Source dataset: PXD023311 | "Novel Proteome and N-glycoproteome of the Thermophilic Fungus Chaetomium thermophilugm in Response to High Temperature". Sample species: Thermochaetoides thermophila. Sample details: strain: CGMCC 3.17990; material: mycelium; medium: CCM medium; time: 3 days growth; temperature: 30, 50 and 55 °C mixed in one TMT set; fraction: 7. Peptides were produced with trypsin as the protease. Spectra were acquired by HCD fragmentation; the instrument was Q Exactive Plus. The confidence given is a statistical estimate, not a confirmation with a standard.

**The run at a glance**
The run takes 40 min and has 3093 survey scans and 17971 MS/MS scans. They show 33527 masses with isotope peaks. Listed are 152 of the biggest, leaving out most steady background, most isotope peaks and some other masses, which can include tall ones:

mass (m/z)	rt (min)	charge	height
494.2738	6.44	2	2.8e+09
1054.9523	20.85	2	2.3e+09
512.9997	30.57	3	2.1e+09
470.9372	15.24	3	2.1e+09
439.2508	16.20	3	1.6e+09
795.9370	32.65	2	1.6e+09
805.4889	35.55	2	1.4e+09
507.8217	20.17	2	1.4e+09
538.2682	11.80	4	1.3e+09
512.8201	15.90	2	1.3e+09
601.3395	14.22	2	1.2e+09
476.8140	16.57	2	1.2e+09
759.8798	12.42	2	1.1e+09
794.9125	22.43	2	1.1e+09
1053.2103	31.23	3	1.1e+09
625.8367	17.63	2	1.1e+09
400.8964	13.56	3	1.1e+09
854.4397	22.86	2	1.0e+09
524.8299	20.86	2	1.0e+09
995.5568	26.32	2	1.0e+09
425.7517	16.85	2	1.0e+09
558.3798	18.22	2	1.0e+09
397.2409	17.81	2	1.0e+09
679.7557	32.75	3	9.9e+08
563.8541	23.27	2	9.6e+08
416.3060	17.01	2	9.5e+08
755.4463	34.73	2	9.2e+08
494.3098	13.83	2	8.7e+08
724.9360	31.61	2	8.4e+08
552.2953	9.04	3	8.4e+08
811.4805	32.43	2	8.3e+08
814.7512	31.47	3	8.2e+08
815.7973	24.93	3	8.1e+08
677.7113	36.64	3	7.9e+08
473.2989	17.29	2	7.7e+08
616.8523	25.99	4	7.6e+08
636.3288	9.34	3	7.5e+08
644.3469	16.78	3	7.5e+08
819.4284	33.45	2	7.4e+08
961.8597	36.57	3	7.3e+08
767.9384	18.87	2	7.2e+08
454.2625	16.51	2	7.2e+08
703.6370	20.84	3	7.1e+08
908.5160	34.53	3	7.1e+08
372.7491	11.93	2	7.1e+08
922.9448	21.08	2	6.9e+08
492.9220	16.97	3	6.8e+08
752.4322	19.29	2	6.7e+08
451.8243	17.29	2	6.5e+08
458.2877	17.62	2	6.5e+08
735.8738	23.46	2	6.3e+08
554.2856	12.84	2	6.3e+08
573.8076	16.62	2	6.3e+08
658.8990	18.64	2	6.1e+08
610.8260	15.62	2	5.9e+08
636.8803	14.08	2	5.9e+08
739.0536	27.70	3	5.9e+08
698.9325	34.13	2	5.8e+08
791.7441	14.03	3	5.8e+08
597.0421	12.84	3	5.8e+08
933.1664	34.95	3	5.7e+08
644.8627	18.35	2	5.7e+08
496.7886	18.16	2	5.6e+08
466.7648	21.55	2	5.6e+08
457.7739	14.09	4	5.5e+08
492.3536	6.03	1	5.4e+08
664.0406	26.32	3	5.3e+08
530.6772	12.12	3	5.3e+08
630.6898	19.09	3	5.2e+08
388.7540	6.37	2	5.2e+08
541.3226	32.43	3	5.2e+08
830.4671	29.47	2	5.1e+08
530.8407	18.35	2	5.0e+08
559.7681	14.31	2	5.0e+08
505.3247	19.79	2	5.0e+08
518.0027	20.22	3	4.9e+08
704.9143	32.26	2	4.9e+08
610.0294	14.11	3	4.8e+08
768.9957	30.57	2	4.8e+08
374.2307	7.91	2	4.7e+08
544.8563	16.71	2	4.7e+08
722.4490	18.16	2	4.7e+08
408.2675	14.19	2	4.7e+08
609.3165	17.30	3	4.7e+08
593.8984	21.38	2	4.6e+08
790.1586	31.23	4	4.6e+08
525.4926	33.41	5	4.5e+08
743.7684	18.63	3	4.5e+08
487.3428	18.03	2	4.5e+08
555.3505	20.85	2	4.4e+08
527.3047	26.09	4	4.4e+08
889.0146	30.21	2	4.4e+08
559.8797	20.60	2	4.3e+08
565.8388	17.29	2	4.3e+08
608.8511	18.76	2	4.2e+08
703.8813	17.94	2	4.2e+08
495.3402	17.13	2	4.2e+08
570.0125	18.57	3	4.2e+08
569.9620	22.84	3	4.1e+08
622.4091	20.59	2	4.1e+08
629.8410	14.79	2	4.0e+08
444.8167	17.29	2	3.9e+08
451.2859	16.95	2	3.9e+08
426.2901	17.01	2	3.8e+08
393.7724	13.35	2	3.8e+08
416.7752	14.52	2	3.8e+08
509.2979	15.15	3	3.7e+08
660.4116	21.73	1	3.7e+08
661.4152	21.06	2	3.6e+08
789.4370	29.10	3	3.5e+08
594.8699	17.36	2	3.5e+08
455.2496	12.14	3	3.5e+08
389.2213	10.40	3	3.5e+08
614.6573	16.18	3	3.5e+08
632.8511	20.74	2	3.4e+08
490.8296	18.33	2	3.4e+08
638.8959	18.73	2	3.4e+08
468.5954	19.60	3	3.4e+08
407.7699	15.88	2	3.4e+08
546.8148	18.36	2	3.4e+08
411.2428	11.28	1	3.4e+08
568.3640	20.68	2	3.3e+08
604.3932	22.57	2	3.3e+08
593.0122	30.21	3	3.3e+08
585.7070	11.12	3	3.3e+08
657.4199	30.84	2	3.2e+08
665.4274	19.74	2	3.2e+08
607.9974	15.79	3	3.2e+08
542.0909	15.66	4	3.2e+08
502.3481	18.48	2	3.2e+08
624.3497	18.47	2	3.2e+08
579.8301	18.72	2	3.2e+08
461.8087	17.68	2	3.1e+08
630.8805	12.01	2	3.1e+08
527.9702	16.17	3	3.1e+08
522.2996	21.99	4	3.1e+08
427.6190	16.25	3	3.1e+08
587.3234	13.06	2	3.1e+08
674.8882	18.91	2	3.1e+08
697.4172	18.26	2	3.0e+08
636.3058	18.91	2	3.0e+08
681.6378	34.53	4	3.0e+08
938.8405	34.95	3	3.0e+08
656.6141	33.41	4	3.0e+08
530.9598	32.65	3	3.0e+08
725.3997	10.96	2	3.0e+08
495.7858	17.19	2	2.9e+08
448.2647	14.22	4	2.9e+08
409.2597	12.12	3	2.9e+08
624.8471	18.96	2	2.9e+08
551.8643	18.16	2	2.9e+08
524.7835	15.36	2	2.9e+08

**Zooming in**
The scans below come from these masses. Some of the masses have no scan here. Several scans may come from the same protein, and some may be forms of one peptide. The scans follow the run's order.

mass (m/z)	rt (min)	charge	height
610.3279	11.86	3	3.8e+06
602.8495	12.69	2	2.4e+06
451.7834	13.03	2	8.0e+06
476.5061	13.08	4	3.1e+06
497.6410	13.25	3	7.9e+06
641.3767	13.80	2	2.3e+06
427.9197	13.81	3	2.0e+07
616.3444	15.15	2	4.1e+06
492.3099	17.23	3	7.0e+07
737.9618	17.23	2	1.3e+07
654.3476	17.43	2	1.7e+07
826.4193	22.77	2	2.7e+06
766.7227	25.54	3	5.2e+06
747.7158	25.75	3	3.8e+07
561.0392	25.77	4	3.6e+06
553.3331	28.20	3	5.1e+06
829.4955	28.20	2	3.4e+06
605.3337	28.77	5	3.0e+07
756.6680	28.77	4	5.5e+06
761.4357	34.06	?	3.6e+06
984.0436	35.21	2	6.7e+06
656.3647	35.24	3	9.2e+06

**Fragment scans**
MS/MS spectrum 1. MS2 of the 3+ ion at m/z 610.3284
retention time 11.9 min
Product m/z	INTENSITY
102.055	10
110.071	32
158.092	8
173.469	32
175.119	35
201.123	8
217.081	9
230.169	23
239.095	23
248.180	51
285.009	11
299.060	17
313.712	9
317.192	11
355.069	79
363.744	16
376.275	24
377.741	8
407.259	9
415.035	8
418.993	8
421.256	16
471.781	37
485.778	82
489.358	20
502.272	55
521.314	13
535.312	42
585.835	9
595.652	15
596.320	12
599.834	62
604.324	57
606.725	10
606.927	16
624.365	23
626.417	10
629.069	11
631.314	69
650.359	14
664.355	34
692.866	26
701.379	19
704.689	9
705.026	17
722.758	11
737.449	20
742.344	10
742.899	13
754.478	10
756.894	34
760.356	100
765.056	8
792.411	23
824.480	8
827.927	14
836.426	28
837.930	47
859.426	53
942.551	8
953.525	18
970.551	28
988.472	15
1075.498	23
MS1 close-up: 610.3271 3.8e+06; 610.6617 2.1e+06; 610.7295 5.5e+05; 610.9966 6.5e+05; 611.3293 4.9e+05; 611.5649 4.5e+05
Fragment annotation:
| m/z | ion |
|---|---|
| 175.12 | y1 +R |
| 317.19 | y3 +AA |
| 502.27 | y5 +GQ |
| 631.31 | y6 +E |
| 760.36 | y7 +E |
| 859.43 | y8 +V |
| 988.47 | y9 +E |
| 1075.50 | y10 +S |
| 754.48 | b5 |
| 377.74 | b5(2+) |
| 421.26 | b6(2+) +S |
| 970.55 | b7 +E |
| 485.78 | b7(2+) |
| 535.31 | b8(2+) +V |
| 599.83 | b9(2+) +E |
| 664.36 | b10(2+) +E |
| 692.87 | b11(2+) +G |
| 756.89 | b12(2+) +Q |
| 792.41 | b13(2+) +A |
| 827.93 | b14(2+) +A |
| 158.09 | y1-17 |
| 742.34 | y7-18 |
| 624.37 | b4-17 |
| 737.45 | b5-17 |
| 824.48 | b6-17 |
| 953.53 | b7-17 |
| 942.55 | a7 |
| 604.32 | prec-18(3+) |
| 201.12 | LS internal |
| 217.08 | SE internal |
| 102.06 | E immonium |
| 230.17 | cleaved tag |
Best candidate: [TMT6plex]-RPTGLSEVEEGQAAR
Assignment confidence: 0.99
Not ruled out: none
Protein: Uncharacterized protein (CTHT_0074280, G0SI29, Chaetomium thermophilum)

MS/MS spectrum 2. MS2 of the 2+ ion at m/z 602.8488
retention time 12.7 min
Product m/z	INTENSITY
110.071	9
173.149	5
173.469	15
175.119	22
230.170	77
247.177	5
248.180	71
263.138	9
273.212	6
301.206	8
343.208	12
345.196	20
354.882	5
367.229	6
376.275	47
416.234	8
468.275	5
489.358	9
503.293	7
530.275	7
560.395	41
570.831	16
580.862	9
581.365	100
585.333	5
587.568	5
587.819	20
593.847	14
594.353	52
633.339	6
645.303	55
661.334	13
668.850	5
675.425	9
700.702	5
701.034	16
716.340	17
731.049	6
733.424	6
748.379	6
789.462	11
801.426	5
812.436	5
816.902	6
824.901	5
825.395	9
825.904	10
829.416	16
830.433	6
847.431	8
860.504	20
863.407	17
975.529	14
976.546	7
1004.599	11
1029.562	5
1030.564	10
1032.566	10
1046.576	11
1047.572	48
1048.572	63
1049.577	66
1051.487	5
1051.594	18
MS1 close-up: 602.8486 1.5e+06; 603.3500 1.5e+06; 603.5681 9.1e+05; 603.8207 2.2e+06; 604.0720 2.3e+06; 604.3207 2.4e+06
Fragment annotation:
| m/z | ion |
|---|---|
| 376.28 | y1 +K[TMT6plex] |
| 489.36 | y2 +L |
| 560.40 | y3 +A |
| 675.43 | y4 +D |
| 789.46 | y5 +N |
| 860.50 | y6 +A |
| 345.20 | b1 +[TMT6plex]-N[Deamidated] |
| 416.23 | b2 +A |
| 530.28 | b3 +N |
| 645.30 | b4 +D |
| 716.34 | b5 +A |
| 829.42 | b6 +L |
| 801.43 | a6 |
| 593.85 | prec-18(2+) |
| 230.17 | cleaved tag |
Best candidate: [TMT6plex]-N[Deamidated]ANDALK[TMT6plex]
Assignment confidence: 0.99
Not ruled out: none
Protein: Small ribosomal subunit protein eS1 (RPS1, G0S7T8, Chaetomium thermophilum)

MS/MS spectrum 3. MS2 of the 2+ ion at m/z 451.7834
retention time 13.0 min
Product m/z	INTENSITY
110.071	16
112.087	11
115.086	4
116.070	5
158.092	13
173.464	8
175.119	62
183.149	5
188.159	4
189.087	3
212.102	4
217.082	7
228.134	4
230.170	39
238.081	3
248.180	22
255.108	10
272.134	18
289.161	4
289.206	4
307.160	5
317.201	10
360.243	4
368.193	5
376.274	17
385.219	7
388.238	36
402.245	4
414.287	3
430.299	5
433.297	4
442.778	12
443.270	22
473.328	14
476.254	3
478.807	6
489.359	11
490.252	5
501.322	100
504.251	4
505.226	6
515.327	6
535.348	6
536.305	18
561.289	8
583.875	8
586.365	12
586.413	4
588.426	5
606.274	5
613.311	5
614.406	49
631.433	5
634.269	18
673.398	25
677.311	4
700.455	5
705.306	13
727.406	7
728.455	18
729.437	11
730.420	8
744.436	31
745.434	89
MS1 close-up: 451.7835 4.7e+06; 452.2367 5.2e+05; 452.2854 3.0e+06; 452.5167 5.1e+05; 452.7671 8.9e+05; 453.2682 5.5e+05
Fragment annotation:
| m/z | ion |
|---|---|
| 175.12 | y1 +R |
| 289.16 | y3 +GG |
| 402.25 | y4 +L |
| 515.33 | y5 +I |
| 586.37 | y6 +A |
| 317.20 | b1 +[TMT6plex]-S |
| 388.24 | b2 +A |
| 501.32 | b3 +I |
| 614.41 | b4 +L |
| 728.46 | b6 +GG |
| 158.09 | y1-17 |
| 272.13 | y3-17 |
| 385.22 | y4-17 |
| 289.21 | a1 |
| 360.24 | a2 |
| 473.33 | a3 |
| 586.41 | a4 |
| 700.46 | a6 |
| 442.78 | prec-18(2+) |
| 443.27 | prec-17(2+) |
| 228.13 | LGG internal |
| 112.09 | R-17 immonium |
| 230.17 | cleaved tag |
Best candidate: [TMT6plex]-SAILGGR
Assignment confidence: 0.95
Not ruled out: none
Protein: Uncharacterized protein (CTHT_0074280, G0SI29, Chaetomium thermophilum)

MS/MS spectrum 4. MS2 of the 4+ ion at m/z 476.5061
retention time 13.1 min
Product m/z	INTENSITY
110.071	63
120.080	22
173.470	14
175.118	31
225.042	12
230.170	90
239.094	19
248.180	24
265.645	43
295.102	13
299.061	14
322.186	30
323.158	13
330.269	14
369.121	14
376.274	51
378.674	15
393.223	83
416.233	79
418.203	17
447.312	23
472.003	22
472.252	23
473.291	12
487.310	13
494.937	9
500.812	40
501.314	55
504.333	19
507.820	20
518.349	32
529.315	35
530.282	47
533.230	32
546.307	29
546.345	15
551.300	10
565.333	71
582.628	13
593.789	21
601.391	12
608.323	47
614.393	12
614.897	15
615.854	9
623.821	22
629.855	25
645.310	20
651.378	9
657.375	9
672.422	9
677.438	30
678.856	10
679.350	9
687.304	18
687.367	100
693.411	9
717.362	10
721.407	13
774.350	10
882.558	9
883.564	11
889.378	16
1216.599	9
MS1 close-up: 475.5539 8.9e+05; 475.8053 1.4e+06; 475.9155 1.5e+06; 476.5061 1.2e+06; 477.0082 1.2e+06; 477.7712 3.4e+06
Fragment annotation:
| m/z | ion |
|---|---|
| 175.12 | y1 +R |
| 322.19 | y2 +F |
| 393.22 | y3 +A |
| 530.28 | y4 +H |
| 265.65 | y4(2+) |
| 645.31 | y5 +D |
| 323.16 | y5(2+) |
| 774.35 | y6 +E |
| 889.38 | y7 +D |
| 623.82 | y8(2+) +K[TMT6plex] |
| 416.23 | b2 +[TMT6plex]-AD |
| 529.32 | b3 +L |
| 657.38 | b4 +Q |
| 507.82 | b5(2+) +K[TMT6plex] |
| 565.33 | b6(2+) +D |
| 629.86 | b7(2+) +E |
| 687.37 | b8(2+) +D |
| 378.67 | y6-18(2+) |
| 678.86 | b8-17(2+) |
| 472.00 | prec-18(4+) |
| 472.25 | prec-17(4+) |
| 473.29 | K[TMT6plex]D internal |
| 717.36 | K[TMT6plex]DED internal |
| 110.07 | H immonium |
| 120.08 | F immonium |
| 230.17 | cleaved tag |
Best candidate: [TMT6plex]-ADLQK[TMT6plex]DEDHAFR
Assignment confidence: 0.99
Not ruled out: none
Protein: Small ribosomal subunit protein eS1 (RPS1, G0S7T8, Chaetomium thermophilum)

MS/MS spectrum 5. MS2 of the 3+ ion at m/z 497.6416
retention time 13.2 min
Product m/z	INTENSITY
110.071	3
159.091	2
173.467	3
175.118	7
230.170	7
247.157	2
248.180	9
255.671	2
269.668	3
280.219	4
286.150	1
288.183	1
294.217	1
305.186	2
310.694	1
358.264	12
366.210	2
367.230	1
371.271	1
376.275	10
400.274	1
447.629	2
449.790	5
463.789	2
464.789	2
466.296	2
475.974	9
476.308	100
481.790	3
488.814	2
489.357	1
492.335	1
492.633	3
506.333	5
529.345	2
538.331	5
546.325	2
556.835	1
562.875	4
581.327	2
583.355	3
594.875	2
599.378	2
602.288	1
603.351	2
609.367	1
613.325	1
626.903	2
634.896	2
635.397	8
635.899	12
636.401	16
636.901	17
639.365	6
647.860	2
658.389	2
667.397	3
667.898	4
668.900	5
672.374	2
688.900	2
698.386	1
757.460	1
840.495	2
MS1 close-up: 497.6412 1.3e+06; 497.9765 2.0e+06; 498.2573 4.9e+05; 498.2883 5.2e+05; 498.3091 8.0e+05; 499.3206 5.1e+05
Fragment annotation:
| m/z | ion |
|---|---|
| 175.12 | y1 +R |
| 529.35 | y4 +IIQ |
| 658.39 | y5 +E |
| 757.46 | y6 +V |
| 294.22 | b1(2+) +[TMT6plex]-K[TMT6plex] |
| 481.79 | b4(2+) +M[Oxidation]VE |
| 538.33 | b5(2+) +I |
| 594.88 | b6(2+) +I |
| 286.15 | y2-17 |
| 840.50 | y7-64 |
| 476.31 | prec-64(3+) |
| 230.17 | cleaved tag |
Best candidate: [TMT6plex]-K[TMT6plex]M[Oxidation]VEIIQR
Assignment confidence: 0.90
Not ruled out: none
Protein: Small ribosomal subunit protein eS1 (RPS1, G0S7T8, Chaetomium thermophilum)

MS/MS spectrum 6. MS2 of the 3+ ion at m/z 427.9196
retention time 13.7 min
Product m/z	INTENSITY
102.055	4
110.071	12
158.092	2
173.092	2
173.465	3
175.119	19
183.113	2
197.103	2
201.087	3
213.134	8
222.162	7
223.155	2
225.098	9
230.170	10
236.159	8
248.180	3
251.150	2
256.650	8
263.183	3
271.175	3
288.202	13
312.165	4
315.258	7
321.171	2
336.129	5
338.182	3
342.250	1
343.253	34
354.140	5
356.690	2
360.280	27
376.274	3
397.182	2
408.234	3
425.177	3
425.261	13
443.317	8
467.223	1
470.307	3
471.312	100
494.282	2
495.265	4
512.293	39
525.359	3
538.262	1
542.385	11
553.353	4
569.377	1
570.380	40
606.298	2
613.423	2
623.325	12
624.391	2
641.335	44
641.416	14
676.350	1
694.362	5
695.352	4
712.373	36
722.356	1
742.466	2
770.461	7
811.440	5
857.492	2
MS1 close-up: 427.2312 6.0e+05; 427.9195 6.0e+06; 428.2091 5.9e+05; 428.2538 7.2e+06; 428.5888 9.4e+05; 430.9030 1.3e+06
Fragment annotation:
| m/z | ion |
|---|---|
| 175.12 | y1 +R |
| 288.20 | y2 +I |
| 425.26 | y3 +H |
| 213.13 | y3(2+) |
| 512.29 | y4 +S |
| 256.65 | y4(2+) |
| 641.34 | y5 +E |
| 321.17 | y5(2+) |
| 712.37 | y6 +A |
| 356.69 | y6(2+) |
| 811.44 | y7 +V |
| 343.25 | b1 +[TMT6plex]-L |
| 471.31 | b2 +Q |
| 570.38 | b3 +V |
| 641.42 | b4 +A |
| 770.46 | b5 +E |
| 857.49 | b6 +S |
| 158.09 | y1-17 |
| 271.18 | y2-17 |
| 408.23 | y3-17 |
| 494.28 | y4-18 |
| 495.27 | y4-17 |
| 623.33 | y5-18 |
| 312.17 | y5-18(2+) |
| 694.36 | y6-18 |
| 695.35 | y6-17 |
| 553.35 | b3-17 |
| 624.39 | b4-17 |
| 315.26 | a1 |
| 443.32 | a2 |
| 542.39 | a3 |
| 613.42 | a4 |
| 742.47 | a5 |
| 173.09 | AE-28 internal |
| 197.10 | SH-28 internal |
| 201.09 | AE internal |
| 223.16 | HI-28 internal |
| 225.10 | SH internal |
| 251.15 | HI internal |
| 336.13 | ESH-18 internal |
| 338.18 | SHI internal |
| 354.14 | ESH internal |
| 425.18 | AESH internal |
| 467.22 | ESHI internal |
| 102.06 | E immonium |
| 110.07 | H immonium |
| 230.17 | cleaved tag |
Best candidate: [TMT6plex]-LQVAESHIR
Assignment confidence: 0.99
Not ruled out: none
Protein: BRO domain-containing protein 1 (CTHT_0034070, G0S639, Chaetomium thermophilum)

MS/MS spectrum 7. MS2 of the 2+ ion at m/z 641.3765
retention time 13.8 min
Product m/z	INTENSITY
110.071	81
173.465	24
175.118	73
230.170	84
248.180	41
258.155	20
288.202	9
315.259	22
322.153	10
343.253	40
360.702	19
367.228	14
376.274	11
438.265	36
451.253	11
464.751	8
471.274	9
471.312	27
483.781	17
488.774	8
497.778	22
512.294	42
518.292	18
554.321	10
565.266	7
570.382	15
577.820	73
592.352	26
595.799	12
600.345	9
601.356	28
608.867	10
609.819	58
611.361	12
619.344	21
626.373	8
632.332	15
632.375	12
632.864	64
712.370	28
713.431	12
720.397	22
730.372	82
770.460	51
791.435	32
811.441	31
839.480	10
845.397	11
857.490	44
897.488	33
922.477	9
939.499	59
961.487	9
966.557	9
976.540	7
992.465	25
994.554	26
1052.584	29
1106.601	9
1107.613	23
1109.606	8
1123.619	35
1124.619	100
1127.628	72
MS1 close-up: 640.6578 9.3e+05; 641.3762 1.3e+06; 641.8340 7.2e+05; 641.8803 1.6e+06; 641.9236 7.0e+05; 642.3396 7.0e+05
The same neutral mass as scan 6, in a different charge state and at about the same time. Shared peaks include scan 6's b3, b5, b6, y1, y2, y4, y6 and y7.
Fragment annotation:
| m/z | ion |
|---|---|
| 175.12 | y1 +R |
| 288.20 | y2 +I |
| 512.29 | y4 +SH |
| 712.37 | y6 +AE |
| 811.44 | y7 +V |
| 939.50 | y8 +Q |
| 343.25 | b1 +[TMT6plex]-L |
| 471.31 | b2 +Q |
| 570.38 | b3 +V |
| 770.46 | b5 +AE |
| 857.49 | b6 +S |
| 994.55 | b7 +H |
| 497.78 | b7(2+) |
| 554.32 | b8(2+) +I |
| 922.48 | y8-17 |
| 839.48 | b6-18 |
| 976.54 | b7-18 |
| 488.77 | b7-18(2+) |
| 315.26 | a1 |
| 966.56 | a7 |
| 632.38 | prec-18(2+) |
| 632.86 | prec-17(2+) |
| 110.07 | H immonium |
| 230.17 | cleaved tag |
Best candidate: [TMT6plex]-LQVAESHIR
Assignment confidence: 0.99
Not ruled out: none
Protein: BRO domain-containing protein 1 (CTHT_0034070, G0S639, Chaetomium thermophilum)

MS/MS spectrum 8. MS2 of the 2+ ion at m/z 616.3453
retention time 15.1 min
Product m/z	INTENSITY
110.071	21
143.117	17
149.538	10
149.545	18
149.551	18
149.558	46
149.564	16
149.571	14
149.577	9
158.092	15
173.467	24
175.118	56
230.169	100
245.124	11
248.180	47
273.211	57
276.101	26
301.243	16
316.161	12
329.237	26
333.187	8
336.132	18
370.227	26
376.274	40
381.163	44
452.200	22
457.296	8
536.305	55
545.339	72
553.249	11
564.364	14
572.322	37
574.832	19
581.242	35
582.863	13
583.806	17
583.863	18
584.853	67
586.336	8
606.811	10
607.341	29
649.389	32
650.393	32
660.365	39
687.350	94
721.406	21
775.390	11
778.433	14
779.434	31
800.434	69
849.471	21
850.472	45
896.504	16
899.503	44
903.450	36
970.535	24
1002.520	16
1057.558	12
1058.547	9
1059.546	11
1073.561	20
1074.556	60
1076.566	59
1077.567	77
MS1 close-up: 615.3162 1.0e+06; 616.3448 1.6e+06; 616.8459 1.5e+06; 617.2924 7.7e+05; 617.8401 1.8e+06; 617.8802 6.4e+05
Fragment annotation:
| m/z | ion |
|---|---|
| 175.12 | y1 +R |
| 333.19 | y3 +AS |
| 545.34 | y5 +LV |
| 660.37 | y6 +D |
| 775.39 | y7 +D |
| 903.45 | y8 +Q |
| 329.24 | b1 +[TMT6plex]-V |
| 457.30 | b2 +Q |
| 572.32 | b3 +D |
| 687.35 | b4 +D |
| 800.43 | b5 +L |
| 899.50 | b6 +V |
| 970.54 | b7 +A |
| 158.09 | y1-17 |
| 245.12 | y2-17 |
| 316.16 | y3-17 |
| 301.24 | a1 |
| 607.34 | prec-18(2+) |
| 230.17 | cleaved tag |
Best candidate: [TMT6plex]-VQDDLVASR
Assignment confidence: 0.99
Not ruled out: none
Protein: Uncharacterized protein (CTHT_0074280, G0SI29, Chaetomium thermophilum)

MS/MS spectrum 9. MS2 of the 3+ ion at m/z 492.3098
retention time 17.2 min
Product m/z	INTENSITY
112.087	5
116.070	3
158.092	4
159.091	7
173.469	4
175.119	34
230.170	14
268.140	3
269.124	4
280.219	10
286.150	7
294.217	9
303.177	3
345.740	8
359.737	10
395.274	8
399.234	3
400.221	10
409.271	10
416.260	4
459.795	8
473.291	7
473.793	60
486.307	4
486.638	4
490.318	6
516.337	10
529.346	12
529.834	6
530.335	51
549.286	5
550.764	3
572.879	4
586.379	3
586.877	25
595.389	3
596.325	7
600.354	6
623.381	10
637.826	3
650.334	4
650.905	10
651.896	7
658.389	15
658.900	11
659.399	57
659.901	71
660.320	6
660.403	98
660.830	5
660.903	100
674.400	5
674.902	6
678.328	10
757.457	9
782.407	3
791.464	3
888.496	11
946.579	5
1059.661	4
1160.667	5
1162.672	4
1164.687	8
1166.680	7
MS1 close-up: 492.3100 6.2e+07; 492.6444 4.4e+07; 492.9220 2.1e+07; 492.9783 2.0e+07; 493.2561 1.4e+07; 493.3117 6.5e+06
Compared with scan 5, this peptide measures about 16.00 Da lighter. The peaks in common include that scan's b1(2+), y1, y4, y5 and y6. Shifted by that mass, divided by the ion's charge: that scan's b4(2+) to 473.79, b5(2+) to 530.34, b6(2+) to 586.88.
Fragment annotation:
| m/z | ion |
|---|---|
| 175.12 | y1 +R |
| 303.18 | y2 +Q |
| 416.26 | y3 +I |
| 529.35 | y4 +I |
| 658.39 | y5 +E |
| 757.46 | y6 +V |
| 888.50 | y7 +M |
| 294.22 | b1(2+) +[TMT6plex]-K[TMT6plex] |
| 359.74 | b2(2+) +M |
| 409.27 | b3(2+) +V |
| 946.58 | b4 +E |
| 473.79 | b4(2+) |
| 1059.66 | b5 +I |
| 530.34 | b5(2+) |
| 586.88 | b6(2+) +I |
| 650.91 | b7(2+) +Q |
| 158.09 | y1-17 |
| 286.15 | y2-17 |
| 399.23 | y3-17 |
| 486.31 | prec-18(3+) |
| 486.64 | prec-17(3+) |
| 112.09 | R-17 immonium |
| 230.17 | cleaved tag |
Best candidate: [TMT6plex]-K[TMT6plex]MVEIIQR
Assignment confidence: 0.99
Not ruled out: none
Protein: Small ribosomal subunit protein eS1 (RPS1, G0S7T8, Chaetomium thermophilum)

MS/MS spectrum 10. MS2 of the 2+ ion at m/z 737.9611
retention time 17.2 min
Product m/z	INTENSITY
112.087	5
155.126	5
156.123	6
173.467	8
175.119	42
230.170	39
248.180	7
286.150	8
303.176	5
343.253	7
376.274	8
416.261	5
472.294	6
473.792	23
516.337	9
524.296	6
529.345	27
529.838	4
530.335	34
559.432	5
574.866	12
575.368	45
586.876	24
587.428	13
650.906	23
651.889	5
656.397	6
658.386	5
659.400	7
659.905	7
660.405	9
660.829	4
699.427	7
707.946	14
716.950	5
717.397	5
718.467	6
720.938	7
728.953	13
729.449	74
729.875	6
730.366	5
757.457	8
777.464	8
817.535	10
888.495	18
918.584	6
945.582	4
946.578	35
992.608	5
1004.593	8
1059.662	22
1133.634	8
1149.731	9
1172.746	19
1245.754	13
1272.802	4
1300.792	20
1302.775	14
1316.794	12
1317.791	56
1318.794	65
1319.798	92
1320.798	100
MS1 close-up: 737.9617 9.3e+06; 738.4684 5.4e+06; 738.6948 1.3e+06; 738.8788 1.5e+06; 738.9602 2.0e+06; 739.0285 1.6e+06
Same neutral mass as scan 9, at another charge and at about the same time. Recurring here: scan 9's b7(2+), y1, y2, y3, y4, y5, y6 and y7.
Fragment annotation:
| m/z | ion |
|---|---|
| 175.12 | y1 +R |
| 303.18 | y2 +Q |
| 416.26 | y3 +I |
| 529.35 | y4 +I |
| 658.39 | y5 +E |
| 757.46 | y6 +V |
| 888.50 | y7 +M |
| 587.43 | b1 +[TMT6plex]-K[TMT6plex] |
| 718.47 | b2 +M |
| 817.54 | b3 +V |
| 946.58 | b4 +E |
| 473.79 | b4(2+) |
| 1059.66 | b5 +I |
| 530.34 | b5(2+) |
| 1172.75 | b6 +I |
| 586.88 | b6(2+) |
| 1300.79 | b7 +Q |
| 650.91 | b7(2+) |
| 286.15 | y2-17 |
| 559.43 | a1 |
| 918.58 | a4 |
| 1272.80 | a7 |
| 728.95 | prec-18(2+) |
| 729.45 | prec-17(2+) |
| 112.09 | R-17 immonium |
| 230.17 | cleaved tag |
Best candidate: [TMT6plex]-K[TMT6plex]MVEIIQR
Assignment confidence: 0.99
Not ruled out: none
Protein: Small ribosomal subunit protein eS1 (RPS1, G0S7T8, Chaetomium thermophilum)

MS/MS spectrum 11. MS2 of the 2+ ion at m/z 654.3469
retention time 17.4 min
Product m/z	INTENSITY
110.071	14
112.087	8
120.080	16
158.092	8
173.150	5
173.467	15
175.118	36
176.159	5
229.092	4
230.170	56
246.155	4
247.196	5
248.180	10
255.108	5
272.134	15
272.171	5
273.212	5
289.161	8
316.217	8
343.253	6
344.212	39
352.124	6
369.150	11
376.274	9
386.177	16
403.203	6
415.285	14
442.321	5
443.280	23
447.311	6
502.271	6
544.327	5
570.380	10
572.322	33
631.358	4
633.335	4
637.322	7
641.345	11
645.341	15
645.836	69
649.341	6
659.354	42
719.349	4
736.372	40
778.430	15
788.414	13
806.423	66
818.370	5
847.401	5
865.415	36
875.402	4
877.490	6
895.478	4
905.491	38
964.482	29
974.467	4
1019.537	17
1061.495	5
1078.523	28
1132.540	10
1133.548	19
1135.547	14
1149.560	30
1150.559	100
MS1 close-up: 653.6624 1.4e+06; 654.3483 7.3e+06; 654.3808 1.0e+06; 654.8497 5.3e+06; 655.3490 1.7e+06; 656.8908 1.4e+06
Fragment annotation:
| m/z | ion |
|---|---|
| 175.12 | y1 +R |
| 289.16 | y2 +N |
| 403.20 | y3 +N |
| 502.27 | y4 +V |
| 649.34 | y5 +F |
| 736.37 | y6 +S |
| 865.42 | y7 +E |
| 964.48 | y8 +V |
| 344.21 | b1 +[TMT6plex]-N |
| 443.28 | b2 +V |
| 572.32 | b3 +E |
| 659.35 | b4 +S |
| 806.42 | b5 +F |
| 905.49 | b6 +V |
| 1019.54 | b7 +N |
| 158.09 | y1-17 |
| 272.13 | y2-17 |
| 386.18 | y3-17 |
| 719.35 | y6-17 |
| 847.40 | y7-18 |
| 641.35 | b4-18 |
| 788.41 | b5-18 |
| 316.22 | a1 |
| 415.29 | a2 |
| 544.33 | a3 |
| 631.36 | a4 |
| 778.43 | a5 |
| 877.49 | a6 |
| 645.34 | prec-18(2+) |
| 645.84 | prec-17(2+) |
| 229.09 | NN internal |
| 112.09 | R-17 immonium |
| 120.08 | F immonium |
| 230.17 | cleaved tag |
Best candidate: [TMT6plex]-NVESFVNNR
Assignment confidence: 0.99
Not ruled out: none
Protein: BRO domain-containing protein 1 (CTHT_0034070, G0S639, Chaetomium thermophilum)

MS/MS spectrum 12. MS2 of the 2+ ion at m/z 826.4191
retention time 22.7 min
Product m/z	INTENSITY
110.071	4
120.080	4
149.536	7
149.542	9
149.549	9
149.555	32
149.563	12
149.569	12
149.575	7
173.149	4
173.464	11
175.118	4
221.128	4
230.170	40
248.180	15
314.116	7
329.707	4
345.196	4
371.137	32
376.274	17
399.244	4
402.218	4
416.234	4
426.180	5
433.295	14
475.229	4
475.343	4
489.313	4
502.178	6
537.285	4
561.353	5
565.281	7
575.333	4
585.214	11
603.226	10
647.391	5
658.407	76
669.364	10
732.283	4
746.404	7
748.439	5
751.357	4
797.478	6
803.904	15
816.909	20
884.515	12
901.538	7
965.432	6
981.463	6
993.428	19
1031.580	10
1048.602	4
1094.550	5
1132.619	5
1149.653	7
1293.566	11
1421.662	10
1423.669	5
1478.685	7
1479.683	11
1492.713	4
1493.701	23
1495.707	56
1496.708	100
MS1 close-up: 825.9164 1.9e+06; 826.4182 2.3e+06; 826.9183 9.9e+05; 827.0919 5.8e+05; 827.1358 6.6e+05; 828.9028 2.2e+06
Fragment annotation: -
Best candidate: unknown

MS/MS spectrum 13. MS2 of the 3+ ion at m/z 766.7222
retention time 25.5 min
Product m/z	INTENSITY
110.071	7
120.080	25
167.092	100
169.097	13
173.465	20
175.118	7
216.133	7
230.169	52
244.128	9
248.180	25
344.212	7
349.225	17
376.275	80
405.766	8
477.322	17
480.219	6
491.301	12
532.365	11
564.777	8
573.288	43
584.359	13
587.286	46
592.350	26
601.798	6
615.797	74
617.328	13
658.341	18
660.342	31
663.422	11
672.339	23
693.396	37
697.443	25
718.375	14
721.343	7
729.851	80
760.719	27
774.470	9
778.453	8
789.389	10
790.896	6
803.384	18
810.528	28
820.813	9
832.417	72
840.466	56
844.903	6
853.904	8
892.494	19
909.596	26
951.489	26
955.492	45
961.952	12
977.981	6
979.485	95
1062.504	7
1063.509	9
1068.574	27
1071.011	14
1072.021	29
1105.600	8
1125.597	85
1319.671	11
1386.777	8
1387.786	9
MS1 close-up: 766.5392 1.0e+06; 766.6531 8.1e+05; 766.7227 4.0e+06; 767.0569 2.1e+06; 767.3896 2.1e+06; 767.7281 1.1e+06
Fragment annotation:
| m/z | ion |
|---|---|
| 376.28 | y1 +K[TMT6plex] |
| 491.30 | y2 +D |
| 592.35 | y3 +T |
| 693.40 | y4 +T |
| 840.47 | y5 +F |
| 955.49 | y6 +D |
| 1068.57 | y7 +L |
| 1125.60 | y8 +G |
| 1319.67 | y9 +H[Carbamidomethyl] |
| 660.34 | y9(2+) |
| 790.90 | y11(2+) +NF |
| 977.98 | y14(2+) +C[Carbamidomethyl]LT |
| 344.21 | b1 +[TMT6plex]-N |
| 617.33 | b3 +C[Carbamidomethyl]L |
| 718.38 | b4 +T |
| 832.42 | b5 +N |
| 979.49 | b6 +F |
| 587.29 | b7(2+) +H[Carbamidomethyl] |
| 615.80 | b8(2+) +G |
| 672.34 | b9(2+) +L |
| 729.85 | b10(2+) +D |
| 803.38 | b11(2+) +F |
| 853.90 | b12(2+) +T |
| 961.95 | b14(2+) +TD |
| 721.34 | b10-17(2+) |
| 844.90 | b12-18(2+) |
| 951.49 | a6 |
| 760.72 | prec-18(3+) |
| 480.22 | H[Carbamidomethyl]GLD internal |
| 110.07 | H immonium |
| 120.08 | F immonium |
| 230.17 | cleaved tag |
Best candidate: [TMT6plex]-NC[Carbamidomethyl]LTNFH[Carbamidomethyl]GLDFTTDK[TMT6plex]
Assignment confidence: 0.90
Not ruled out: none
Protein: Small ribosomal subunit protein eS1 (RPS1, G0S7T8, Chaetomium thermophilum)

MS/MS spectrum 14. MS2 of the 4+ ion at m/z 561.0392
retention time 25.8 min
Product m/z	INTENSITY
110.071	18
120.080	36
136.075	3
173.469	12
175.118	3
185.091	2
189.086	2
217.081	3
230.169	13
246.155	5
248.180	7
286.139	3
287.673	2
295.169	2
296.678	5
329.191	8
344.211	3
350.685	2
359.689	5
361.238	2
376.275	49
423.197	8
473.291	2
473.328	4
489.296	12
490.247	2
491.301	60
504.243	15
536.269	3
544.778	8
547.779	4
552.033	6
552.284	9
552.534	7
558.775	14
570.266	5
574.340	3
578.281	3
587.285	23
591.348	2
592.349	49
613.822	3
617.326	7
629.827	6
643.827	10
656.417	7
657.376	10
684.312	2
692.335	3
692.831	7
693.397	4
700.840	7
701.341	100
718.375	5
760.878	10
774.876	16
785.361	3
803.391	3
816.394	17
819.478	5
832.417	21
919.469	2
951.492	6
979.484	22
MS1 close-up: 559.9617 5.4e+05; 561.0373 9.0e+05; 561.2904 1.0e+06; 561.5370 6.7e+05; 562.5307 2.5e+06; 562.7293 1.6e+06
Against scan 13, the neutral mass is about 57.02 Da lighter. Recurring here: that scan's b3, b4, b5, b6, y1, y2, y3 and y4. Moved by the same mass, divided by the ion's charge: scan 13's b7(2+) to 558.78, b8(2+) to 587.29, b9(2+) to 643.83, b10(2+) to 701.34, b11(2+) to 774.88.
Fragment annotation:
| m/z | ion |
|---|---|
| 376.28 | y1 +K[TMT6plex] |
| 491.30 | y2 +D |
| 246.16 | y2(2+) |
| 592.35 | y3 +T |
| 296.68 | y3(2+) |
| 693.40 | y4 +T |
| 344.21 | b1 +[TMT6plex]-N |
| 504.24 | b2 +C[Carbamidomethyl] |
| 617.33 | b3 +L |
| 718.38 | b4 +T |
| 832.42 | b5 +N |
| 979.48 | b6 +F |
| 558.78 | b7(2+) +H |
| 587.29 | b8(2+) +G |
| 643.83 | b9(2+) +L |
| 701.34 | b10(2+) +D |
| 774.88 | b11(2+) +F |
| 473.29 | y2-18 |
| 574.34 | y3-18 |
| 287.67 | y3-18(2+) |
| 578.28 | b8-18(2+) |
| 692.34 | b10-18(2+) |
| 692.83 | b10-17(2+) |
| 816.39 | b12-18(2+) |
| 951.49 | a6 |
| 189.09 | TD-28 internal |
| 217.08 | TD internal |
| 286.14 | GLD internal |
| 423.20 | HGLD internal |
| 110.07 | H immonium |
| 120.08 | F immonium |
| 230.17 | cleaved tag |
Best candidate: [TMT6plex]-NC[Carbamidomethyl]LTNFHGLDFTTDK[TMT6plex]
Assignment confidence: 0.99
Not ruled out: none
Protein: Small ribosomal subunit protein eS1 (RPS1, G0S7T8, Chaetomium thermophilum)

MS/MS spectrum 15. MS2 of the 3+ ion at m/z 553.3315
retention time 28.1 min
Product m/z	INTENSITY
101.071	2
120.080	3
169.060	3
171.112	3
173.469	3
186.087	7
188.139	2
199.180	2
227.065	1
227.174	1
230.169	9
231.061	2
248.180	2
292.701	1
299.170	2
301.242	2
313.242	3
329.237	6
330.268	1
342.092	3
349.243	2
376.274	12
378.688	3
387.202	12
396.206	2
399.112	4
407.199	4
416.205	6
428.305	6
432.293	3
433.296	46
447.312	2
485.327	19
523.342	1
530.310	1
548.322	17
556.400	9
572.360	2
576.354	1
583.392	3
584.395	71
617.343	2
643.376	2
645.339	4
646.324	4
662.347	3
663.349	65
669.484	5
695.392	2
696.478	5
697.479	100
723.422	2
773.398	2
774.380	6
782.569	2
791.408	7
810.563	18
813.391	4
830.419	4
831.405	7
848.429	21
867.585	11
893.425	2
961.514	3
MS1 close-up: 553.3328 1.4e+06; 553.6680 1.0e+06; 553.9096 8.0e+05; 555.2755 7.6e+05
Fragment annotation:
| m/z | ion |
|---|---|
| 376.27 | y1 +K[TMT6plex] |
| 433.30 | y2 +G |
| 548.32 | y3 +D |
| 663.35 | y4 +N[Deamidated] |
| 791.41 | y5 +Q |
| 396.21 | y5(2+) |
| 848.43 | y6 +G |
| 961.51 | y7 +L |
| 329.24 | b1 +[TMT6plex]-V |
| 428.31 | b2 +V |
| 485.33 | b3 +G |
| 584.40 | b4 +V |
| 697.48 | b5 +L |
| 810.56 | b6 +L |
| 867.59 | b7 +G |
| 530.31 | y3-18 |
| 645.34 | y4-18 |
| 646.32 | y4-17 |
| 773.40 | y5-18 |
| 774.38 | y5-17 |
| 387.20 | y5-18(2+) |
| 830.42 | y6-18 |
| 831.41 | y6-17 |
| 416.21 | y6-17(2+) |
| 301.24 | a1 |
| 556.40 | a4 |
| 669.48 | a5 |
| 782.57 | a6 |
| 171.11 | LG internal |
| 186.09 | GQ internal |
| 199.18 | LL-28 internal |
| 227.17 | LL internal |
| 231.06 | N[Deamidated]D internal |
| 299.17 | LGQ internal |
| 101.07 | Q immonium |
| 230.17 | cleaved tag |
Best candidate: [TMT6plex]-VVGVLLGQN[Deamidated]DGK[TMT6plex]
Assignment confidence: 0.99
Not ruled out: none
Protein: 26S proteasome regulatory subunit-like protein (CTHT_0005020, G0RY12, Chaetomium thermophilum)

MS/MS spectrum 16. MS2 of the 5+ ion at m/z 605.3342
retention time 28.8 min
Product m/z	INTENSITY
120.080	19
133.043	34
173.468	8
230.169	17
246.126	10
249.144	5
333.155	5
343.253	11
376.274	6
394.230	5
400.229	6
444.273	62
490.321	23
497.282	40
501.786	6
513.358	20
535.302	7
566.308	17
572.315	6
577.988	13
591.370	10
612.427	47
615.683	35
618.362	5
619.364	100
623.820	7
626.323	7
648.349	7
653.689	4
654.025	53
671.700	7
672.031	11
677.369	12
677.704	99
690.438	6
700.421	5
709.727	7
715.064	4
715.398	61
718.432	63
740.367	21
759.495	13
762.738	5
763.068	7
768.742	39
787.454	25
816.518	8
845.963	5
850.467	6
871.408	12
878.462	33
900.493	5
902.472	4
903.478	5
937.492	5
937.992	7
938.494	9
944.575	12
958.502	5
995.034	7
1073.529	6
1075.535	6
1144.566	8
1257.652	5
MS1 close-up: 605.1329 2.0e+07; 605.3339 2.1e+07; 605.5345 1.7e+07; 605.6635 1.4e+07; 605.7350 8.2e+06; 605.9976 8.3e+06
Fragment annotation:
| m/z | ion |
|---|---|
| 376.27 | y1 +K[TMT6plex] |
| 444.27 | y5(2+) |
| 501.79 | y6(2+) +D |
| 566.31 | y7(2+) +E |
| 623.82 | y8(2+) +D |
| 535.30 | y9(3+) +K[TMT6plex] |
| 577.99 | y10(3+) +Q |
| 615.68 | y11(3+) +L |
| 654.03 | y12(3+) +D |
| 677.70 | y13(3+) +A |
| 715.40 | y14(3+) +L |
| 768.74 | y15(3+) +C[Carbamidomethyl] |
| 343.25 | b1 +[TMT6plex]-I |
| 490.32 | b2 +F |
| 619.36 | b3 +E |
| 718.43 | b4 +V |
| 878.46 | b5 +C[Carbamidomethyl] |
| 1257.65 | y17-18(2+) |
| 700.42 | b4-18 |
| 591.37 | a3 |
| 690.44 | a4 |
| 850.47 | a5 |
| 120.08 | F immonium |
| 133.04 | C(cam) immonium |
| 230.17 | cleaved tag |
Best candidate: [TMT6plex]-IFEVC[Carbamidomethyl]LADLQK[TMT6plex]DEDHAFRK[TMT6plex] with an M+1 precursor
Assignment confidence: 0.99
Not ruled out: none
Protein: Small ribosomal subunit protein eS1 (RPS1, G0S7T8, Chaetomium thermophilum)

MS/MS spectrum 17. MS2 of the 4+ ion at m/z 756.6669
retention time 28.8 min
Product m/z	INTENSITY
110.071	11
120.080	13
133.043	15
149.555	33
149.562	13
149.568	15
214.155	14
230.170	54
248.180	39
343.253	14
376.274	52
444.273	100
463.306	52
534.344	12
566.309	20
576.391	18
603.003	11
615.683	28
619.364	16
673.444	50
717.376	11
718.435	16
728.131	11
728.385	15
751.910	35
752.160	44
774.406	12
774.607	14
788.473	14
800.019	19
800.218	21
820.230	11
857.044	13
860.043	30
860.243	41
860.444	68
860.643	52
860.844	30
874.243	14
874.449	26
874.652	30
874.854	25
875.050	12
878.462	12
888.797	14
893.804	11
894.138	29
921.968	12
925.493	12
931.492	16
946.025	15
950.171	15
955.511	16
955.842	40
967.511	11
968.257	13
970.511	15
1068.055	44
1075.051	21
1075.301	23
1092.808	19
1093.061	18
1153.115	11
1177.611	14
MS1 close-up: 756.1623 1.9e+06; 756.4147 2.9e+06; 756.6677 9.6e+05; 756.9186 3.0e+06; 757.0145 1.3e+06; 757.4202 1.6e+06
Fragment annotation:
| m/z | ion |
|---|---|
| 376.27 | y1 +K[TMT6plex] |
| 444.27 | y5(2+) |
| 566.31 | y7(2+) +ED |
| 615.68 | y11(3+) |
| 893.80 | y18(3+) |
| 343.25 | b1 +[TMT6plex]-I |
| 619.36 | b3 +FE |
| 718.44 | b4 +V |
| 878.46 | b5 +C[Carbamidomethyl] |
| 1177.61 | b8 +LAD |
| 946.03 | b12(2+) |
| 1068.06 | b14(2+) +ED |
| 860.44 | b5-18 |
| 751.91 | prec-17(4+) |
| 110.07 | H immonium |
| 120.08 | F immonium |
| 133.04 | C(cam) immonium |
| 230.17 | cleaved tag |
| 752.16 | prec-17(4+)+i |
| 894.14 | y18(3+)+i |
Best candidate: [TMT6plex]-IFEVC[Carbamidomethyl]LADLQK[TMT6plex]DEDHAFRK[TMT6plex] with an M+2 precursor
Assignment confidence: 0.85
Not ruled out: none
Protein: Small ribosomal subunit protein eS1 (RPS1, G0S7T8, Chaetomium thermophilum)

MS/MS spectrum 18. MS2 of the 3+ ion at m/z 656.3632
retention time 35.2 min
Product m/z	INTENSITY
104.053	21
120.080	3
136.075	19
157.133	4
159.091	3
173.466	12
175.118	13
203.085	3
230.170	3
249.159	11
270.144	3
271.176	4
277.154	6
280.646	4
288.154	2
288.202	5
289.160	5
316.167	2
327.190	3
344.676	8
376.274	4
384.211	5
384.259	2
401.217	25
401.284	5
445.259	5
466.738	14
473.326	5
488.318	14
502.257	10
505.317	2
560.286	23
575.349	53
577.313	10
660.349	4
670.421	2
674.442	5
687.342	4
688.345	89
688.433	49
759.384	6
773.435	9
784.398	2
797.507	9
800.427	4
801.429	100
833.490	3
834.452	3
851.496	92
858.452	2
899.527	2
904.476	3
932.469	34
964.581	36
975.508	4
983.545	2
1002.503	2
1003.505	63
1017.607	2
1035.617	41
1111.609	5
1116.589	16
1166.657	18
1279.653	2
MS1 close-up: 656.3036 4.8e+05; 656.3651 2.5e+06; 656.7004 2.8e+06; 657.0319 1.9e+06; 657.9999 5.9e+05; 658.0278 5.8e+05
Fragment annotation:
| m/z | ion |
|---|---|
| 175.12 | y1 +R |
| 288.20 | y2 +I |
| 401.28 | y3 +L |
| 488.32 | y4 +S |
| 575.35 | y5 +S |
| 688.43 | y6 +L |
| 851.50 | y7 +Y |
| 964.58 | y8 +I |
| 1035.62 | y9 +A |
| 1166.66 | y10 +M |
| 445.26 | b2 +[TMT6plex]-TN |
| 560.29 | b3 +D |
| 688.35 | b4 +Q |
| 801.43 | b5 +L |
| 932.47 | b6 +M |
| 1003.51 | b7 +A |
| 1116.59 | b8 +I |
| 1279.65 | b9 +Y |
| 271.18 | y2-17 |
| 384.26 | y3-17 |
| 670.42 | y6-18 |
| 833.49 | y7-18 |
| 1017.61 | y9-18 |
| 784.40 | b5-17 |
| 660.35 | a4 |
| 773.44 | a5 |
| 904.48 | a6 |
| 975.51 | a7 |
| 203.09 | MA internal |
| 249.16 | IY-28 internal |
| 270.14 | LSS-18 internal |
| 277.15 | IY internal |
| 288.15 | LSS internal |
| 316.17 | LMA internal |
| 104.05 | M immonium |
| 136.08 | Y immonium |
| 230.17 | cleaved tag |
Best candidate: [TMT6plex]-TNDQLMAIYLSSLIR
Assignment confidence: 0.99
Not ruled out: none
Protein: 26S proteasome regulatory subunit-like protein (CTHT_0005020, G0RY12, Chaetomium thermophilum)

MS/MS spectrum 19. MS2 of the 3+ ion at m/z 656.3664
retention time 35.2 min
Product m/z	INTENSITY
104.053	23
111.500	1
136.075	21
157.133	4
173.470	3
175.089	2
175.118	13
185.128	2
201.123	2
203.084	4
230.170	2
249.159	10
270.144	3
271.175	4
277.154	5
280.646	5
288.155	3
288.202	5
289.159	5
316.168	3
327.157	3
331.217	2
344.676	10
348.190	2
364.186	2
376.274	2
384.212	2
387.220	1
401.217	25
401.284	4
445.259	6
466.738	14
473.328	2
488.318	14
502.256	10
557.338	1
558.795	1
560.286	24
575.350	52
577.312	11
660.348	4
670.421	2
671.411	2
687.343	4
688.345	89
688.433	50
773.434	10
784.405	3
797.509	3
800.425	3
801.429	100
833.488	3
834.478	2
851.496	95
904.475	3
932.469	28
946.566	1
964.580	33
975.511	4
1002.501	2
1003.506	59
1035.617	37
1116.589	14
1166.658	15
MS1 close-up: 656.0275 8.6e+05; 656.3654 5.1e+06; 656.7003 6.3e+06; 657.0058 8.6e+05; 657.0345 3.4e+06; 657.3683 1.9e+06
The same precursor as scan 18 and at about the same time. Recurring here: scan 18's y3, y4, y5, y6, y7, y8, y9 and y10.
Fragment annotation:
| m/z | ion |
|---|---|
| 175.12 | y1 +R |
| 288.20 | y2 +I |
| 401.28 | y3 +L |
| 488.32 | y4 +S |
| 575.35 | y5 +S |
| 688.43 | y6 +L |
| 851.50 | y7 +Y |
| 964.58 | y8 +I |
| 1035.62 | y9 +A |
| 1166.66 | y10 +M |
| 331.22 | b1 +[TMT6plex]-T |
| 445.26 | b2 +N |
| 560.29 | b3 +D |
| 688.35 | b4 +Q |
| 801.43 | b5 +L |
| 932.47 | b6 +M |
| 1003.51 | b7 +A |
| 1116.59 | b8 +I |
| 271.18 | y2-17 |
| 557.34 | y5-18 |
| 670.42 | y6-18 |
| 671.41 | y6-17 |
| 833.49 | y7-18 |
| 946.57 | y8-18 |
| 784.41 | b5-17 |
| 660.35 | a4 |
| 773.43 | a5 |
| 904.48 | a6 |
| 975.51 | a7 |
| 157.13 | AI-28 internal |
| 175.09 | MA-28 internal |
| 185.13 | AI internal |
| 201.12 | LS internal |
| 203.08 | MA internal |
| 249.16 | IY-28 internal |
| 270.14 | LSS-18 internal |
| 277.15 | IY internal |
| 288.16 | LSS internal |
| 316.17 | LMA internal |
| 348.19 | AIY internal |
| 364.19 | YLS internal |
| 104.05 | M immonium |
| 136.08 | Y immonium |
| 230.17 | cleaved tag |
Best candidate: [TMT6plex]-TNDQLMAIYLSSLIR
Assignment confidence: 0.99
Not ruled out: none
Protein: 26S proteasome regulatory subunit-like protein (CTHT_0005020, G0RY12, Chaetomium thermophilum)

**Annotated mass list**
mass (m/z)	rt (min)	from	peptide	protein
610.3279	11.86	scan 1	[TMT6plex]-RPTGLSEVEEGQAAR	Uncharacterized protein (G0SI29)
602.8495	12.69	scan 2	[TMT6plex]-N[Deamidated]ANDALK[TMT6plex]	RPS1
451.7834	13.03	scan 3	[TMT6plex]-SAILGGR	Uncharacterized protein (G0SI29)
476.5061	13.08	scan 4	[TMT6plex]-ADLQK[TMT6plex]DEDHAFR	RPS1
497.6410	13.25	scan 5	[TMT6plex]-K[TMT6plex]M[Oxidation]VEIIQR	RPS1
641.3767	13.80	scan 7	[TMT6plex]-LQVAESHIR	BRO domain-containing protein 1 (G0S639)
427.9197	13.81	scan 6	[TMT6plex]-LQVAESHIR	BRO domain-containing protein 1 (G0S639)
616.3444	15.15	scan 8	[TMT6plex]-VQDDLVASR	Uncharacterized protein (G0SI29)
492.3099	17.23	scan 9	[TMT6plex]-K[TMT6plex]MVEIIQR	RPS1
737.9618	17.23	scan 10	[TMT6plex]-K[TMT6plex]MVEIIQR	RPS1
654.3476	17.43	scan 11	[TMT6plex]-NVESFVNNR	BRO domain-containing protein 1 (G0S639)
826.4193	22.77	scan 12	unassigned	-
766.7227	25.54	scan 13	[TMT6plex]-NC[Carbamidomethyl]LTNFH[Carbamidomethyl]GLDFTTDK[TMT6plex]	RPS1
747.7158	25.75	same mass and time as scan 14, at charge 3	[TMT6plex]-NC[Carbamidomethyl]LTNFHGLDFTTDK[TMT6plex]	RPS1
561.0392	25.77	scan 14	[TMT6plex]-NC[Carbamidomethyl]LTNFHGLDFTTDK[TMT6plex]	RPS1
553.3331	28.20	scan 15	[TMT6plex]-VVGVLLGQN[Deamidated]DGK[TMT6plex]	26S proteasome regulatory subunit-like protein (G0RY12)
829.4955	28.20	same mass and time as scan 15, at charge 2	[TMT6plex]-VVGVLLGQN[Deamidated]DGK[TMT6plex]	26S proteasome regulatory subunit-like protein (G0RY12)
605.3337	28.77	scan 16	[TMT6plex]-IFEVC[Carbamidomethyl]LADLQK[TMT6plex]DEDHAFRK[TMT6plex] with an M+1 precursor	RPS1
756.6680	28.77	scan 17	[TMT6plex]-IFEVC[Carbamidomethyl]LADLQK[TMT6plex]DEDHAFRK[TMT6plex] with an M+2 precursor	RPS1
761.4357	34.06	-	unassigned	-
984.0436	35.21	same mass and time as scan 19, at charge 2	[TMT6plex]-TNDQLMAIYLSSLIR	26S proteasome regulatory subunit-like protein (G0RY12)
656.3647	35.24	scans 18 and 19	[TMT6plex]-TNDQLMAIYLSSLIR	26S proteasome regulatory subunit-like protein (G0RY12)

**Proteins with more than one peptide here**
- Scans 1, 3 and 8: 3 peptides of Uncharacterized protein (CTHT_0074280, G0SI29, Chaetomium thermophilum). These scans cover residues 76-82, 665-673 and 825-839 of its 1372 residues.
- Scans 2, 4, 5, 9, 10, 13, 14, 16 and 17: 5 peptides of Small ribosomal subunit protein eS1 (RPS1, G0S7T8, Chaetomium thermophilum). These scans cover residues 56-62, 65-83, 95-109 and 167-174 of its 255 residues.
- Scans 6, 7 and 11: 2 peptides of BRO domain-containing protein 1 (CTHT_0034070, G0S639, Chaetomium thermophilum). These scans cover residues 269-277 and 727-735 of its 963 residues.
- Scans 15, 18 and 19: 2 peptides of 26S proteasome regulatory subunit-like protein (CTHT_0005020, G0RY12, Chaetomium thermophilum). These scans cover residues 44-55 and 277-291 of its 353 residues.